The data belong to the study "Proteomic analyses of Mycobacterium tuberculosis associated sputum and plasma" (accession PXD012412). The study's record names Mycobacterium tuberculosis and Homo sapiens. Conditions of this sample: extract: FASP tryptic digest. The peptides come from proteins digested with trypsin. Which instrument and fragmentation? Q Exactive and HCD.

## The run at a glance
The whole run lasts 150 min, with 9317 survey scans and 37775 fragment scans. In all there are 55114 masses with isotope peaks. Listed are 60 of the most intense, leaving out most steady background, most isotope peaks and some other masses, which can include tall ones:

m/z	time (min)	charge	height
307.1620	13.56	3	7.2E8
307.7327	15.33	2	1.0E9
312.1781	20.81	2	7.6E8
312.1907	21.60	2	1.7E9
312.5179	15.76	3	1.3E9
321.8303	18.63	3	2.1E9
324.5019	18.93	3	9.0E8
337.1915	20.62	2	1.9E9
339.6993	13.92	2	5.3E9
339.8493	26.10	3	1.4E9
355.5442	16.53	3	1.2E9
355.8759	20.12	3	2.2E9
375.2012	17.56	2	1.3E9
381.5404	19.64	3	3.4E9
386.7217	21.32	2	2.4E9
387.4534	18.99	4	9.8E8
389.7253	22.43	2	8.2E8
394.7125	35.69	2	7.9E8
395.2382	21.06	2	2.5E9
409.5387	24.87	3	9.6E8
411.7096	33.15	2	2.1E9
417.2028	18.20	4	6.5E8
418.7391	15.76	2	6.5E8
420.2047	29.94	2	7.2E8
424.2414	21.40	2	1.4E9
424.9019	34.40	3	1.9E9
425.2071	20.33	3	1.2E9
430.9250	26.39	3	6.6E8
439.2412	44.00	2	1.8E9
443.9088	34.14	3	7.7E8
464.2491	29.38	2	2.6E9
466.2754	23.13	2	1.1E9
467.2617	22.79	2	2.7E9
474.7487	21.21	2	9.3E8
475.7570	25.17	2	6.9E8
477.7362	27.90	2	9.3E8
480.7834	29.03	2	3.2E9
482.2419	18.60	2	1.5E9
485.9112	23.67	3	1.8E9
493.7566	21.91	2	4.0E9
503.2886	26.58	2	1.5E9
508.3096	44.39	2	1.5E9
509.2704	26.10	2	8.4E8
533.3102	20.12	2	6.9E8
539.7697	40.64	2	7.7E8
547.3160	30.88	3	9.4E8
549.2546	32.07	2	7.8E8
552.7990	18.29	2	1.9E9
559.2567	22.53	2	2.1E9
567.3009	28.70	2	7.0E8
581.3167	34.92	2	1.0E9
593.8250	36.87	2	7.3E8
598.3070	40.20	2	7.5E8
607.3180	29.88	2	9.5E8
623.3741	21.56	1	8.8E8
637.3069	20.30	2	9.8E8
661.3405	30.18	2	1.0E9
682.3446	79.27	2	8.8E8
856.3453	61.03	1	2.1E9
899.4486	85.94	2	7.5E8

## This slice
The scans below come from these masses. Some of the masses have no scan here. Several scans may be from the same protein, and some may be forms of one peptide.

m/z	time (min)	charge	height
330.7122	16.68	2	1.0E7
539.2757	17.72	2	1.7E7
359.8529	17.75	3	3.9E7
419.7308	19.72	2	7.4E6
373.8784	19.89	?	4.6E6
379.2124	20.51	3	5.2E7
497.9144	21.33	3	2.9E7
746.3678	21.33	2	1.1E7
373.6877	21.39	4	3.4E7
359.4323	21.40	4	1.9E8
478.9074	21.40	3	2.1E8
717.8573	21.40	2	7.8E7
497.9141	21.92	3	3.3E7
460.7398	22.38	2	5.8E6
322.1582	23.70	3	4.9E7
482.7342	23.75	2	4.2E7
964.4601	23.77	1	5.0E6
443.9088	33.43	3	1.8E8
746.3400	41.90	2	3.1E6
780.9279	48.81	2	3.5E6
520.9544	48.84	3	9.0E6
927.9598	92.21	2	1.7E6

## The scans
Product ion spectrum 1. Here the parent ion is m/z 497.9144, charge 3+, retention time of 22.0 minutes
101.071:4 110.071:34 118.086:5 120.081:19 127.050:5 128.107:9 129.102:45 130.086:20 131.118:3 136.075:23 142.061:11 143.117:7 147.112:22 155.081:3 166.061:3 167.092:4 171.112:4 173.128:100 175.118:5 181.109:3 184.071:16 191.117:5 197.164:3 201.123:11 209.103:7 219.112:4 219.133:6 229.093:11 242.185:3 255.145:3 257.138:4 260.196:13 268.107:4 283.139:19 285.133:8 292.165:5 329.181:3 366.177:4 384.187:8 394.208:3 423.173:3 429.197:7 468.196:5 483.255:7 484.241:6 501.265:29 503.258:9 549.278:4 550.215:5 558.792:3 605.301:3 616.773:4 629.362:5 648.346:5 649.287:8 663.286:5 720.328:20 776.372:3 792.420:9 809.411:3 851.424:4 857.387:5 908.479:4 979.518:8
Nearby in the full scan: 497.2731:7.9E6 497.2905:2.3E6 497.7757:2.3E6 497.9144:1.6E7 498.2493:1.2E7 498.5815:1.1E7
Putative peptide: (+57.02)-GNFHAVYRDDLK
Chance of being right: 0.70
Labelled peaks:
101.071 4 none
110.071 34 imm H
118.086 5 none
120.081 19 imm F
127.050 5 none
128.107 9 none
129.102 45 y1-H2O
130.086 20 y1-NH3
131.118 3 none
136.075 23 imm Y
142.061 11 none
143.117 7 none
147.112 22 y1
155.081 3 none
166.061 3 none
167.092 4 none
171.112 4 none
173.128 100 none
175.118 5 none
181.109 3 none
184.071 16 none
191.117 5 none
197.164 3 none
201.123 11 none
209.103 7 none
219.112 4 none
219.133 6 none
229.093 11 b2
242.185 3 y2-H2O
255.145 3 none
257.138 4 none
260.196 13 y2
268.107 4 none
283.139 19 none
285.133 8 none
292.165 5 none
329.181 3 none
366.177 4 none
384.187 8 none
394.208 3 none
423.173 3 none
429.197 7 none
468.196 5 none
483.255 7 none
484.241 6 none
501.265 29 none
503.258 9 none
549.278 4 none
550.215 5 none
558.792 3 y9(2+)
605.301 3 none
616.773 4 b10(2+)
629.362 5 none
648.346 5 none
649.287 8 none
663.286 5 none
720.328 20 none
776.372 3 none
792.420 9 none
809.411 3 y6
851.424 4 none
857.387 5 none
908.479 4 y7
979.518 8 y8

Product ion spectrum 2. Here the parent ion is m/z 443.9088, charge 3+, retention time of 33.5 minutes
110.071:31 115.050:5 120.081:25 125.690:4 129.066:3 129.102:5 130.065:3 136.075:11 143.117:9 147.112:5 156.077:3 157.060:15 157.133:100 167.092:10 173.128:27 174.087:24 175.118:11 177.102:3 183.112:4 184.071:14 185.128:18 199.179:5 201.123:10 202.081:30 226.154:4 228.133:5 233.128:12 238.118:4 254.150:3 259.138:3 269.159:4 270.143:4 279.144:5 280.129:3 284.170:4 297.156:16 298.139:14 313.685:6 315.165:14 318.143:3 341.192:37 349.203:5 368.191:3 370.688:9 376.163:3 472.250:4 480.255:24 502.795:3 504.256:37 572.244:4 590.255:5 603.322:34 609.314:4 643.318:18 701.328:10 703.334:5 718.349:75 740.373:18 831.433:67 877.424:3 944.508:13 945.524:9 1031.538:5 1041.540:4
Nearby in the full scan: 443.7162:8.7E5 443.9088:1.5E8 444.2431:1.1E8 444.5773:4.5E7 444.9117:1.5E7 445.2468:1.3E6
Putative peptide: ALNSIIDVYH(+57.02)K
Chance of being right: 0.75
Labelled peaks:
110.071 31 imm H
115.050 5 none
120.081 25 none
125.690 4 none
129.066 3 none
129.102 5 y1-H2O
130.065 3 none
136.075 11 imm Y
143.117 9 none
147.112 5 y1
156.077 3 none
157.060 15 none
157.133 100 a2
167.092 10 none
173.128 27 internal SI-CO
174.087 24 internal NS-CO
175.118 11 none
177.102 3 none
183.112 4 internal SI-H2O
184.071 14 internal NS-H2O
185.128 18 b2
199.179 5 none
201.123 10 internal SI
202.081 30 internal NS
226.154 4 none
228.133 5 internal LN
233.128 12 none
238.118 4 none
254.150 3 none
259.138 3 none
269.159 4 none
270.143 4 none
279.144 5 none
280.129 3 none
284.170 4 none
297.156 16 internal LNS-H2O
298.139 14 none
313.685 6 none
315.165 14 internal LNS
318.143 3 none
341.192 37 y2
349.203 5 none
368.191 3 b4-H2O
370.688 9 none
376.163 3 none
472.250 4 none
480.255 24 none
502.795 3 none
504.256 37 y3
572.244 4 internal DVYH(+57.02)
590.255 5 none
603.322 34 y4
609.314 4 none
643.318 18 none
701.328 10 y5-NH3
703.334 5 none
718.349 75 y5
740.373 18 none
831.433 67 y6
877.424 3 none
944.508 13 y7
945.524 9 none
1031.538 5 y8
1041.540 4 none

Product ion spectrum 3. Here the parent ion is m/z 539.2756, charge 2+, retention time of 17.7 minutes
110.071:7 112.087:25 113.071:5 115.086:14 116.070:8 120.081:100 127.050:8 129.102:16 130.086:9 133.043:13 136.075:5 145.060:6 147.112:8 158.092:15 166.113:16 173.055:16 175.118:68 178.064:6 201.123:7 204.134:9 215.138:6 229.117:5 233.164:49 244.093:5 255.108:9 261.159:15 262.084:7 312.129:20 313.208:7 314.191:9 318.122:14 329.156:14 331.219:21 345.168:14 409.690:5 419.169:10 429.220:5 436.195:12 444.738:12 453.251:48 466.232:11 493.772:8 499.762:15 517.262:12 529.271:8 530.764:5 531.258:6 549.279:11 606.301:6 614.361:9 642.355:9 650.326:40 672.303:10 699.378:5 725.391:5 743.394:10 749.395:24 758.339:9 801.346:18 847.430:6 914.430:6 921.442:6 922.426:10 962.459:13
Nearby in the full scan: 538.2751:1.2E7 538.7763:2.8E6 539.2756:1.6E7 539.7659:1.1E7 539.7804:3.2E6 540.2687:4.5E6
Putative peptide: GDRVTITC(+57.02)R
Chance of being right: 0.99
Labelled peaks:
110.071 7 none
112.087 25 imm R-NH3
113.071 5 none
115.086 14 none
116.070 8 none
120.081 100 none
127.050 8 none
129.102 16 none
130.086 9 none
133.043 13 imm C(cam)
136.075 5 none
145.060 6 a2
147.112 8 none
158.092 15 y1-NH3
166.113 16 none
173.055 16 b2
175.118 68 y1
178.064 6 none
201.123 7 none
204.134 9 none
215.138 6 none
229.117 5 none
233.164 49 none
244.093 5 none
255.108 9 none
261.159 15 none
262.084 7 none
312.129 20 b3-NH3
313.208 7 none
314.191 9 none
318.122 14 y2-NH3
329.156 14 b3
331.219 21 none
345.168 14 none
409.690 5 none
419.169 10 y3-NH3
429.220 5 none
436.195 12 y3
444.738 12 y7-NH3(2+)
453.251 48 y7(2+)
466.232 11 none
493.772 8 none
499.762 15 none
517.262 12 none
529.271 8 b5
530.764 5 parent-NH3(2+)
531.258 6 none
549.279 11 y4
606.301 6 none
614.361 9 a6
642.355 9 b6
650.326 40 y5
672.303 10 none
699.378 5 none
725.391 5 b7-H2O
743.394 10 none
749.395 24 y6
758.339 9 none
801.346 18 none
847.430 6 none
914.430 6 none
921.442 6 none
922.426 10 none
962.459 13 none

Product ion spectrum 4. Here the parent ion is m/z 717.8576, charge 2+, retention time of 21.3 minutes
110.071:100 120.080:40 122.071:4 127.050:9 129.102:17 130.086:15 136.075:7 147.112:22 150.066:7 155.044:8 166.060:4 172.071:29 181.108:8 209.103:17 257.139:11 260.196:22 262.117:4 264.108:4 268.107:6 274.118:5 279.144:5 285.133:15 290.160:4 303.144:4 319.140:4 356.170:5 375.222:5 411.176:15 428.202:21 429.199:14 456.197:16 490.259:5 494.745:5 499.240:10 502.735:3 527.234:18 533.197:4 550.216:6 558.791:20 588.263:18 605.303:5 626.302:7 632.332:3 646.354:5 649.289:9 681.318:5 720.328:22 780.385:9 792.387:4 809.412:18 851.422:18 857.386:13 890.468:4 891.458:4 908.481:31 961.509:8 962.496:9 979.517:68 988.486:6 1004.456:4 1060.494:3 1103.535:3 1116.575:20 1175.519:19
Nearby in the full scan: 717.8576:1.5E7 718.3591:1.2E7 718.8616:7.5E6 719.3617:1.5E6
Putative peptide: GNFHAVYRDDLK
Chance of being right: 0.99
Labelled peaks:
110.071 100 imm H
120.080 40 imm F
122.071 4 none
127.050 9 none
129.102 17 y1-H2O
130.086 15 y1-NH3
136.075 7 imm Y
147.112 22 y1
150.066 7 none
155.044 8 b2-NH3
166.060 4 none
172.071 29 b2
181.108 8 internal HA-CO
209.103 17 internal HA
257.139 11 internal FH-CO
260.196 22 y2
262.117 4 internal NF
264.108 4 none
268.107 6 none
274.118 5 none
279.144 5 none
285.133 15 internal FH
290.160 4 none
303.144 4 none
319.140 4 b3
356.170 5 internal FHA
375.222 5 y3
411.176 15 none
428.202 21 a4
429.199 14 none
456.197 16 b4
490.259 5 none
494.745 5 none
499.240 10 a5
502.735 3 none
527.234 18 b5
533.197 4 none
550.216 6 none
558.791 20 y9(2+)
588.263 18 b10(2+)
605.303 5 none
626.302 7 b6
632.332 3 none
646.354 5 y5
649.289 9 none
681.318 5 none
720.328 22 none
780.385 9 none
792.387 4 y6-NH3
809.412 18 y6
851.422 18 none
857.386 13 none
890.468 4 y7-H2O
891.458 4 y7-NH3
908.481 31 y7
961.509 8 y8-H2O
962.496 9 y8-NH3
979.517 68 y8
988.486 6 none
1004.456 4 none
1060.494 3 b9
1103.535 3 none
1116.575 20 y9
1175.519 19 b10

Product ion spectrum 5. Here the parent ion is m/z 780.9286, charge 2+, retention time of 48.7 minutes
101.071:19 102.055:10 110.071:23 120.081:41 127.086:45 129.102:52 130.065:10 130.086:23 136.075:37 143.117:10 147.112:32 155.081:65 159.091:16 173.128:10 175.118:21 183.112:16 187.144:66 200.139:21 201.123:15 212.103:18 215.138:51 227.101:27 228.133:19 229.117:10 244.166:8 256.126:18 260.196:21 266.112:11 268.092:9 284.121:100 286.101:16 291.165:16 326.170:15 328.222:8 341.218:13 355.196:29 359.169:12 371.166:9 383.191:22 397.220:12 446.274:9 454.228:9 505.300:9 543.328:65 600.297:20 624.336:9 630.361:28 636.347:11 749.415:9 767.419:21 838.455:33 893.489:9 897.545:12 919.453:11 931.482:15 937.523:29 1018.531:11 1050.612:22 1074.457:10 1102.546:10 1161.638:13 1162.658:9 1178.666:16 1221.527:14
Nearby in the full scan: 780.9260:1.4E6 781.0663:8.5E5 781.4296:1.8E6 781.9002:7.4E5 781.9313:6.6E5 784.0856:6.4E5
Putative peptide: GPEVQLVAHSPWLK
Chance of being right: 0.99
Labelled peaks:
101.071 19 imm Q
102.055 10 imm E
110.071 23 imm H
120.081 41 none
127.086 45 a2
129.102 52 y1-H2O
130.065 10 none
130.086 23 y1-NH3
136.075 37 none
143.117 10 none
147.112 32 y1
155.081 65 b2
159.091 16 imm W
173.128 10 none
175.118 21 none
183.112 16 none
187.144 66 none
200.139 21 internal VQ-CO
201.123 15 internal EV-CO
212.103 18 none
215.138 51 none
227.101 27 internal PE
228.133 19 internal VQ
229.117 10 internal EV
244.166 8 none
256.126 18 a3
260.196 21 y2
266.112 11 b3-H2O
268.092 9 none
284.121 100 b3
286.101 16 none
291.165 16 none
326.170 15 internal PEV
328.222 8 none
341.218 13 internal VQL
355.196 29 a4
359.169 12 none
371.166 9 none
383.191 22 b4
397.220 12 internal PWL
446.274 9 y3
454.228 9 internal PEVQ
505.300 9 none
543.328 65 y4
600.297 20 none
624.336 9 b6
630.361 28 y5
636.347 11 none
749.415 9 y6-H2O
767.419 21 y6
838.455 33 y7
893.489 9 none
897.545 12 none
919.453 11 none
931.482 15 none
937.523 29 y8
1018.531 11 b10
1050.612 22 y9
1074.457 10 none
1102.546 10 none
1161.638 13 y10-NH3
1162.658 9 none
1178.666 16 y10
1221.527 14 none

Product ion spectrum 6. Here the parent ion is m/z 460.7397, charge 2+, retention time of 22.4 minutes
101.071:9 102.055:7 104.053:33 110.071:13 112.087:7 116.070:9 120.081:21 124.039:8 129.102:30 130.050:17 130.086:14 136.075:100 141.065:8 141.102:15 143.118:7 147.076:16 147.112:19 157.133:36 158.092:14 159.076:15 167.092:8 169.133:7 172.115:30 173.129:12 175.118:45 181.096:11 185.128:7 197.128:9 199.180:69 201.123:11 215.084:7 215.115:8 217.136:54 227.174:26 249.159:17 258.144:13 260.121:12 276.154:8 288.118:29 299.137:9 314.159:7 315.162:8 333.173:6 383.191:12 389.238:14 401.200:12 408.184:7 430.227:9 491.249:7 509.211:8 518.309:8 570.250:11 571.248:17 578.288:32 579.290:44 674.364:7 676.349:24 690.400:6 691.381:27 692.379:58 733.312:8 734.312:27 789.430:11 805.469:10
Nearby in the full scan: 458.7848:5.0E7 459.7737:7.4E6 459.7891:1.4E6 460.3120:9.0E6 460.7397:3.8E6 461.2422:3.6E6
Putative peptide: MLTE(+57.02)LEK
Chance of being right: 0.70
Labelled peaks:
101.071 9 none
102.055 7 imm E
104.053 33 imm M
110.071 13 none
112.087 7 none
116.070 9 none
120.081 21 none
124.039 8 none
129.102 30 y1-H2O
130.050 17 none
130.086 14 y1-NH3
136.075 100 none
141.065 8 none
141.102 15 none
143.118 7 none
147.076 16 none
147.112 19 y1
157.133 36 none
158.092 14 none
159.076 15 none
167.092 8 none
169.133 7 none
172.115 30 none
173.129 12 none
175.118 45 none
181.096 11 none
185.128 7 none
197.128 9 none
199.180 69 none
201.123 11 none
215.084 7 none
215.115 8 none
217.136 54 a2
227.174 26 none
249.159 17 none
258.144 13 y2-H2O
260.121 12 none
276.154 8 y2
288.118 29 none
299.137 9 none
314.159 7 none
315.162 8 none
333.173 6 none
383.191 12 none
389.238 14 y3
401.200 12 none
408.184 7 none
430.227 9 none
491.249 7 none
509.211 8 none
518.309 8 none
570.250 11 none
571.248 17 none
578.288 32 none
579.290 44 none
674.364 7 none
676.349 24 y5
690.400 6 none
691.381 27 none
692.379 58 none
733.312 8 none
734.312 27 none
789.430 11 y6
805.469 10 none

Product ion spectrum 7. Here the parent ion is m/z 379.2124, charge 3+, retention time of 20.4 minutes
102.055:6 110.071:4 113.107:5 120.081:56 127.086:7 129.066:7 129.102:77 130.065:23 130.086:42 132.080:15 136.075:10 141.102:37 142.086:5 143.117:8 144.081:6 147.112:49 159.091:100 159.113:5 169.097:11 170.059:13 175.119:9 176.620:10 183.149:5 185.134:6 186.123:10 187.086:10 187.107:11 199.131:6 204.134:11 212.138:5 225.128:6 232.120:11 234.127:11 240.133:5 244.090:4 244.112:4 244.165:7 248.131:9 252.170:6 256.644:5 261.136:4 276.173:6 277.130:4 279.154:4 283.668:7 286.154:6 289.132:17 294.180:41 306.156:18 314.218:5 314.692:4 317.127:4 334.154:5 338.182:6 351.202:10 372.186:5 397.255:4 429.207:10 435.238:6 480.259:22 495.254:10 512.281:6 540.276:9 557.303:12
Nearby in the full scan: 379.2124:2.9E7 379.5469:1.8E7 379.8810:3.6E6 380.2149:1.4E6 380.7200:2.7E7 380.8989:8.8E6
Putative peptide: (+57.02)-KKGADVWFK
Chance of being right: 0.50
Alternatives: K(+57.02)KGADVWFK, 0.25
Labelled peaks for the first candidate:
102.055 6 none
110.071 4 none
113.107 5 none
120.081 56 imm F
127.086 7 none
129.066 7 internal GA
129.102 77 y1-H2O
130.065 23 none
130.086 42 y1-NH3
132.080 15 none
136.075 10 none
141.102 37 none
142.086 5 none
143.117 8 none
144.081 6 none
147.112 49 y1
159.091 100 imm W
159.113 5 none
169.097 11 none
170.059 13 none
175.119 9 none
176.620 10 none
183.149 5 none
185.134 6 none
186.123 10 b1
187.086 10 none
187.107 11 none
199.131 6 none
204.134 11 none
212.138 5 none
225.128 6 none
232.120 11 y3-NH3(2+)
234.127 11 none
240.133 5 none
244.090 4 internal GAD
244.112 4 none
244.165 7 none
248.131 9 none
252.170 6 none
256.644 5 none
261.136 4 none
276.173 6 none
277.130 4 none
279.154 4 b5(2+)
283.668 7 none
286.154 6 internal VW
289.132 17 none
294.180 41 y2
306.156 18 none
314.218 5 b2
314.692 4 none
317.127 4 none
334.154 5 internal WF
338.182 6 none
351.202 10 none
372.186 5 internal KGAD
397.255 4 none
429.207 10 none
435.238 6 none
480.259 22 y3
495.254 10 none
512.281 6 none
540.276 9 b5-NH3
557.303 12 b5

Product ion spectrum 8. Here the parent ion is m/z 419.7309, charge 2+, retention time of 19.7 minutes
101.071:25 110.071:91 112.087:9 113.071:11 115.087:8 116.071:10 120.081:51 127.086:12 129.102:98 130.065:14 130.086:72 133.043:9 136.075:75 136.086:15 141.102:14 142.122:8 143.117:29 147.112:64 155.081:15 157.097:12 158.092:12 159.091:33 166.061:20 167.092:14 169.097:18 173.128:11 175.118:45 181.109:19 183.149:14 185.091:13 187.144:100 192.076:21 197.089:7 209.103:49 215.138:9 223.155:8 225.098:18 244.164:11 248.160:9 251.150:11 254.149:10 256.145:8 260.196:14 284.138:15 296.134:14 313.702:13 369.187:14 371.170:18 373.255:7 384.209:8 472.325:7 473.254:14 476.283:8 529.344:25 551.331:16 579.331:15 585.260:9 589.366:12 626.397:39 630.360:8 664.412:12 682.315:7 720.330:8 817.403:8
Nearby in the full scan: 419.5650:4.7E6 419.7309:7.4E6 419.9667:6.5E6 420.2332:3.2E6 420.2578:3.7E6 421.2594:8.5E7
Relative to scan 5, this peptide measures about 722.40 Da lighter. Recurring here: that scan's y1, y2 and y5. Shifted by that mass: scan 5's b10 to 296.134 (b3 here).
Putative peptide: AHSPWLK
Chance of being right: 0.95
Labelled peaks:
101.071 25 none
110.071 91 imm H
112.087 9 none
113.071 11 none
115.087 8 none
116.071 10 none
120.081 51 none
127.086 12 none
129.102 98 y1-H2O
130.065 14 none
130.086 72 y1-NH3
133.043 9 none
136.075 75 none
136.086 15 none
141.102 14 none
142.122 8 none
143.117 29 none
147.112 64 y1
155.081 15 none
157.097 12 none
158.092 12 none
159.091 33 imm W
166.061 20 none
167.092 14 none
169.097 18 none
173.128 11 none
175.118 45 none
181.109 19 a2
183.149 14 none
185.091 13 none
187.144 100 none
192.076 21 none
197.089 7 none
209.103 49 b2
215.138 9 none
223.155 8 none
225.098 18 none
244.164 11 none
248.160 9 none
251.150 11 none
254.149 10 none
256.145 8 none
260.196 14 y2
284.138 15 none
296.134 14 b3
313.702 13 none
369.187 14 none
371.170 18 internal SPW
373.255 7 none
384.209 8 y6(2+)
472.325 7 none
473.254 14 none
476.283 8 none
529.344 25 none
551.331 16 none
579.331 15 none
585.260 9 none
589.366 12 none
626.397 39 none
630.360 8 y5
664.412 12 none
682.315 7 none
720.330 8 none
817.403 8 none

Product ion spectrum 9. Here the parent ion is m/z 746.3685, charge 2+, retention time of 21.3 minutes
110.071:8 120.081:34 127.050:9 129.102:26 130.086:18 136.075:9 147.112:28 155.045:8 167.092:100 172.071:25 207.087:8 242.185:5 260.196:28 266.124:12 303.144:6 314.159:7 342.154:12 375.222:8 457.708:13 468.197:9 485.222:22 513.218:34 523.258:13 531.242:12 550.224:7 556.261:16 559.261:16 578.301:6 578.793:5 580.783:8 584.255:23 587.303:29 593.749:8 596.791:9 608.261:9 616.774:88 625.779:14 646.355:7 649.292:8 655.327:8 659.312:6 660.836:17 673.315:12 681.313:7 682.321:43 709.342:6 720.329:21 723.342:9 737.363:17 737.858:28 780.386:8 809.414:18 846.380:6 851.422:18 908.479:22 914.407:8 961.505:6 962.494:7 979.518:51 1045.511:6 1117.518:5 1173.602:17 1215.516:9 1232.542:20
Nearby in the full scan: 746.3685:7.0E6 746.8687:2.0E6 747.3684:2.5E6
Compared with scan 4, the neutral mass is about 57.02 Da heavier. Recurring here: that scan's b2, y1, y2, y3, y5, y6, y7 and y8. Shifted by that mass, divided by the ion's charge: that scan's b4 to 513.218, b5 to 584.255, b9 to 1117.518, b10 to 1232.542, b10(2+) to 616.774.
Putative peptide: GNFH(+57.02)AVYRDDLK
Chance of being right: 0.90
Labelled peaks:
110.071 8 imm H
120.081 34 imm F
127.050 9 none
129.102 26 y1-H2O
130.086 18 y1-NH3
136.075 9 imm Y
147.112 28 y1
155.045 8 b2-NH3
167.092 100 none
172.071 25 b2
207.087 8 none
242.185 5 y2-H2O
260.196 28 y2
266.124 12 internal H(+57.02)A
303.144 6 none
314.159 7 internal FH(+57.02)-CO
342.154 12 internal FH(+57.02)
375.222 8 y3
457.708 13 none
468.197 9 none
485.222 22 a4
513.218 34 b4
523.258 13 none
531.242 12 none
550.224 7 internal YRDD
556.261 16 a5
559.261 16 b9(2+)
578.301 6 y9-H2O(2+)
578.793 5 y9-NH3(2+)
580.783 8 none
584.255 23 b5
587.303 29 y9(2+)
593.749 8 none
596.791 9 none
608.261 9 b10-NH3(2+)
616.774 88 b10(2+)
625.779 14 none
646.355 7 y5
649.292 8 none
655.327 8 none
659.312 6 none
660.836 17 y10(2+)
673.315 12 b11(2+)
681.313 7 none
682.321 43 none
709.342 6 y11-NH3(2+)
720.329 21 none
723.342 9 none
737.363 17 parent-H2O(2+)
737.858 28 parent-NH3(2+)
780.386 8 none
809.414 18 y6
846.380 6 b7
851.422 18 none
908.479 22 y7
914.407 8 none
961.505 6 y8-H2O
962.494 7 y8-NH3
979.518 51 y8
1045.511 6 none
1117.518 5 b9
1173.602 17 y9
1215.516 9 b10-NH3
1232.542 20 b10

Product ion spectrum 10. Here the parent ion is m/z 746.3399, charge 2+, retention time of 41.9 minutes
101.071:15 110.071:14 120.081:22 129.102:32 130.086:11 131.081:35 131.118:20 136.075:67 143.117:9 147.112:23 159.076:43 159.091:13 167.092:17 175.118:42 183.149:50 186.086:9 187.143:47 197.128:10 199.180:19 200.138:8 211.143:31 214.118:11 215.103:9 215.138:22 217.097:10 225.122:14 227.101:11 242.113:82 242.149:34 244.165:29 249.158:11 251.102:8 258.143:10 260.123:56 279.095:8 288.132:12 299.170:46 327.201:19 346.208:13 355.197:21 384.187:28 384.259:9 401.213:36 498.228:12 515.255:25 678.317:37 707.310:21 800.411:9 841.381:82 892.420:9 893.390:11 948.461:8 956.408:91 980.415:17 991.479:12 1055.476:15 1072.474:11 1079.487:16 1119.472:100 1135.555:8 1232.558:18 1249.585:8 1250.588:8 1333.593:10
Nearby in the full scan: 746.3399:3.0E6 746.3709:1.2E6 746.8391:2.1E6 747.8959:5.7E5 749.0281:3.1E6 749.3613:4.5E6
Putative peptide: SATLYDYYNPER
Chance of being right: 0.99
Labelled peaks:
101.071 15 none
110.071 14 none
120.081 22 none
129.102 32 none
130.086 11 none
131.081 35 a2
131.118 20 none
136.075 67 imm Y
143.117 9 none
147.112 23 none
159.076 43 b2
159.091 13 none
167.092 17 none
175.118 42 y1
183.149 50 none
186.086 9 none
187.143 47 internal TL-CO
197.128 10 internal TL-H2O
199.180 19 none
200.138 8 none
211.143 31 none
214.118 11 none
215.103 9 none
215.138 22 internal TL
217.097 10 none
225.122 14 none
227.101 11 internal PE
242.113 82 b3-H2O
242.149 34 none
244.165 29 none
249.158 11 none
251.102 8 internal YD-CO
258.143 10 none
260.123 56 b3
279.095 8 internal YD
288.132 12 none
299.170 46 none
327.201 19 none
346.208 13 none
355.197 21 b4-H2O
384.187 28 y3-NH3
384.259 9 none
401.213 36 y3
498.228 12 y4-NH3
515.255 25 y4
678.317 37 y5
707.310 21 none
800.411 9 none
841.381 82 y6
892.420 9 none
893.390 11 none
948.461 8 none
956.408 91 y7
980.415 17 none
991.479 12 none
1055.476 15 none
1072.474 11 none
1079.487 16 none
1119.472 100 y8
1135.555 8 none
1232.558 18 y9
1249.585 8 none
1250.588 8 none
1333.593 10 y10

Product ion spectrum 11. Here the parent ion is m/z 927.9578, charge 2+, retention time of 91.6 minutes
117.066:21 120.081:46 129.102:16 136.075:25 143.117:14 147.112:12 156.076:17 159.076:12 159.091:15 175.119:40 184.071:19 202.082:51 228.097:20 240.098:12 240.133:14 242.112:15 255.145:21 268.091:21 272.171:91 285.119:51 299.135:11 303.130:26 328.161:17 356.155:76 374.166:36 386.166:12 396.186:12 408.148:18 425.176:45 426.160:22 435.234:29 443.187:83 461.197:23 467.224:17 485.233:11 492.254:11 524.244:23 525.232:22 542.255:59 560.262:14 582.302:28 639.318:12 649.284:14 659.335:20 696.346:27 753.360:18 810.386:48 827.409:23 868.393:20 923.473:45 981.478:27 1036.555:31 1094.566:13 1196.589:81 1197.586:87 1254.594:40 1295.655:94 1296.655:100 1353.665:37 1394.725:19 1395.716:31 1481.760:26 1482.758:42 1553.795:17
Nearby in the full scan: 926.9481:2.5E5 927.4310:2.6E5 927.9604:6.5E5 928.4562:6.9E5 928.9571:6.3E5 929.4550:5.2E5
Putative peptide: (+57.02)-SGTASVVC(+57.02)LLNNFYPR
Chance of being right: 0.75
Labelled peaks:
117.066 21 a1
120.081 46 imm F
129.102 16 none
136.075 25 imm Y
143.117 14 none
147.112 12 none
156.076 17 none
159.076 12 internal GT
159.091 15 none
175.119 40 y1
184.071 19 b2-H2O
202.082 51 b2
228.097 20 none
240.098 12 none
240.133 14 none
242.112 15 none
255.145 21 y2-NH3
268.091 21 none
272.171 91 y2
285.119 51 b3-H2O
299.135 11 none
303.130 26 b3
328.161 17 none
356.155 76 b4-H2O
374.166 36 b4
386.166 12 none
396.186 12 none
408.148 18 none
425.176 45 none
426.160 22 none
435.234 29 y3
443.187 83 b5-H2O
461.197 23 b5
467.224 17 none
485.233 11 none
492.254 11 none
524.244 23 none
525.232 22 none
542.255 59 b6-H2O
560.262 14 b6
582.302 28 y4
639.318 12 none
649.284 14 none
659.335 20 b7
696.346 27 y5
753.360 18 none
810.386 48 y6
827.409 23 none
868.393 20 none
923.473 45 y7
981.478 27 none
1036.555 31 y8
1094.566 13 none
1196.589 81 y9
1197.586 87 y9 isotope
1254.594 40 none
1295.655 94 y10
1296.655 100 y10 isotope
1353.665 37 none
1394.725 19 y11
1395.716 31 y11 isotope
1481.760 26 y12
1482.758 42 y12 isotope
1553.795 17 none

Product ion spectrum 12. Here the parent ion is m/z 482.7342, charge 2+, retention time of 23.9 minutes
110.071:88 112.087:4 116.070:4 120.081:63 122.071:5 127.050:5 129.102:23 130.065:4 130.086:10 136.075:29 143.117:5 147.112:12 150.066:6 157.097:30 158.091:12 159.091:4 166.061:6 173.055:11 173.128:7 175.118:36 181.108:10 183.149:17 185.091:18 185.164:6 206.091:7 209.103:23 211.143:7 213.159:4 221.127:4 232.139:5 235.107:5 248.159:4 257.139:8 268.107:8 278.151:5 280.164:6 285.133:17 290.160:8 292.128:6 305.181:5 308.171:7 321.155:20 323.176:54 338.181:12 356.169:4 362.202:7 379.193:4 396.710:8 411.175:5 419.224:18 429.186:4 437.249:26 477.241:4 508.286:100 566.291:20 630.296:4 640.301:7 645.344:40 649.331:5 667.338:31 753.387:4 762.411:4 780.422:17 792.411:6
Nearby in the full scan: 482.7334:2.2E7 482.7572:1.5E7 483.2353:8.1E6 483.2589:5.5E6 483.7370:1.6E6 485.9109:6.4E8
Putative peptide: GN(+0.98)FHAVYR
Chance of being right: 0.98
Labelled peaks:
110.071 88 imm H
112.087 4 imm R-NH3
116.070 4 none
120.081 63 imm F
122.071 5 none
127.050 5 none
129.102 23 none
130.065 4 none
130.086 10 none
136.075 29 imm Y
143.117 5 none
147.112 12 none
150.066 6 none
157.097 30 none
158.091 12 y1-NH3
159.091 4 none
166.061 6 none
173.055 11 b2
173.128 7 none
175.118 36 y1
181.108 10 internal HA-CO
183.149 17 none
185.091 18 none
185.164 6 none
206.091 7 none
209.103 23 internal HA
211.143 7 none
213.159 4 none
221.127 4 none
232.139 5 none
235.107 5 none
248.159 4 none
257.139 8 internal FH-CO
268.107 8 none
278.151 5 none
280.164 6 none
285.133 17 internal FH
290.160 8 none
292.128 6 a3
305.181 5 none
308.171 7 internal HAV
321.155 20 y2-NH3
323.176 54 y5(2+)
338.181 12 y2
356.169 4 internal FHA
362.202 7 none
379.193 4 none
396.710 8 y6(2+)
411.175 5 none
419.224 18 none
429.186 4 none
437.249 26 y3
477.241 4 none
508.286 100 y4
566.291 20 none
630.296 4 none
640.301 7 none
645.344 40 y5
649.331 5 none
667.338 31 none
753.387 4 none
762.411 4 none
780.422 17 none
792.411 6 y6

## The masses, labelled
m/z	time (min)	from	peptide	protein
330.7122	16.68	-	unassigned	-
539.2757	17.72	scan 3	GDRVTITC(+57.02)R	Immunoglobulin kappa light chain (P0DOX7) (or a close relative)
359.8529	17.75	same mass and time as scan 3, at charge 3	GDRVTITC(+57.02)R	Immunoglobulin kappa light chain (P0DOX7) (or a close relative)
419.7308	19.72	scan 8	AHSPWLK	C4B (or a close relative)
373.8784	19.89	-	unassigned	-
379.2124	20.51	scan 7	(+57.02)-KKGADVWFK (only a guess)	S100A8, if the peptide is right
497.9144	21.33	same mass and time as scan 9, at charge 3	GNFH(+57.02)AVYRDDLK	S100A8
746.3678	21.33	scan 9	GNFH(+57.02)AVYRDDLK	S100A8
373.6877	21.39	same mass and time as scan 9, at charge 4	GNFH(+57.02)AVYRDDLK	S100A8
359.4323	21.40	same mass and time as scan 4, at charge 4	GNFHAVYRDDLK	S100A8
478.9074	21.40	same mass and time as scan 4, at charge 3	GNFHAVYRDDLK	S100A8
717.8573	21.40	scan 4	GNFHAVYRDDLK	S100A8
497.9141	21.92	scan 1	(+57.02)-GNFHAVYRDDLK (uncertain)	S100A8, if the peptide is right
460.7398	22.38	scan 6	MLTE(+57.02)LEK (uncertain)	S100A8, if the peptide is right
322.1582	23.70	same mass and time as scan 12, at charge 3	GN(+0.98)FHAVYR	S100A8
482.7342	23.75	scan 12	GN(+0.98)FHAVYR	S100A8
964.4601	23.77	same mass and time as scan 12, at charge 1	GN(+0.98)FHAVYR	S100A8
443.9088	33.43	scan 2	ALNSIIDVYH(+57.02)K (uncertain)	S100A8, if the peptide is right
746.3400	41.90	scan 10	SATLYDYYNPER	C4B (or a close relative)
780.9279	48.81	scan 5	GPEVQLVAHSPWLK	C4B (or a close relative)
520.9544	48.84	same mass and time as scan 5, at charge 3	GPEVQLVAHSPWLK	C4B (or a close relative)
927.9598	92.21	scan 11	(+57.02)-SGTASVVC(+57.02)LLNNFYPR (uncertain)	Immunoglobulin kappa light chain (P0DOX7) (or a close relative), if the peptide is right

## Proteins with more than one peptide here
- Scans 4, 9 and 12: 2 peptides of Protein S100-A8 (S100A8, P05109). These scans cover residues 24-35 of its 93 residues. Scans 1, 2, 6 and 7 may belong here too.
- Scans 5, 8 and 10: 3 peptides of Complement C4-B (C4B, P0C0L5). These scans cover residues 105-118 and 1553-1564 of its 1744 residues. Each could also come from a close relative.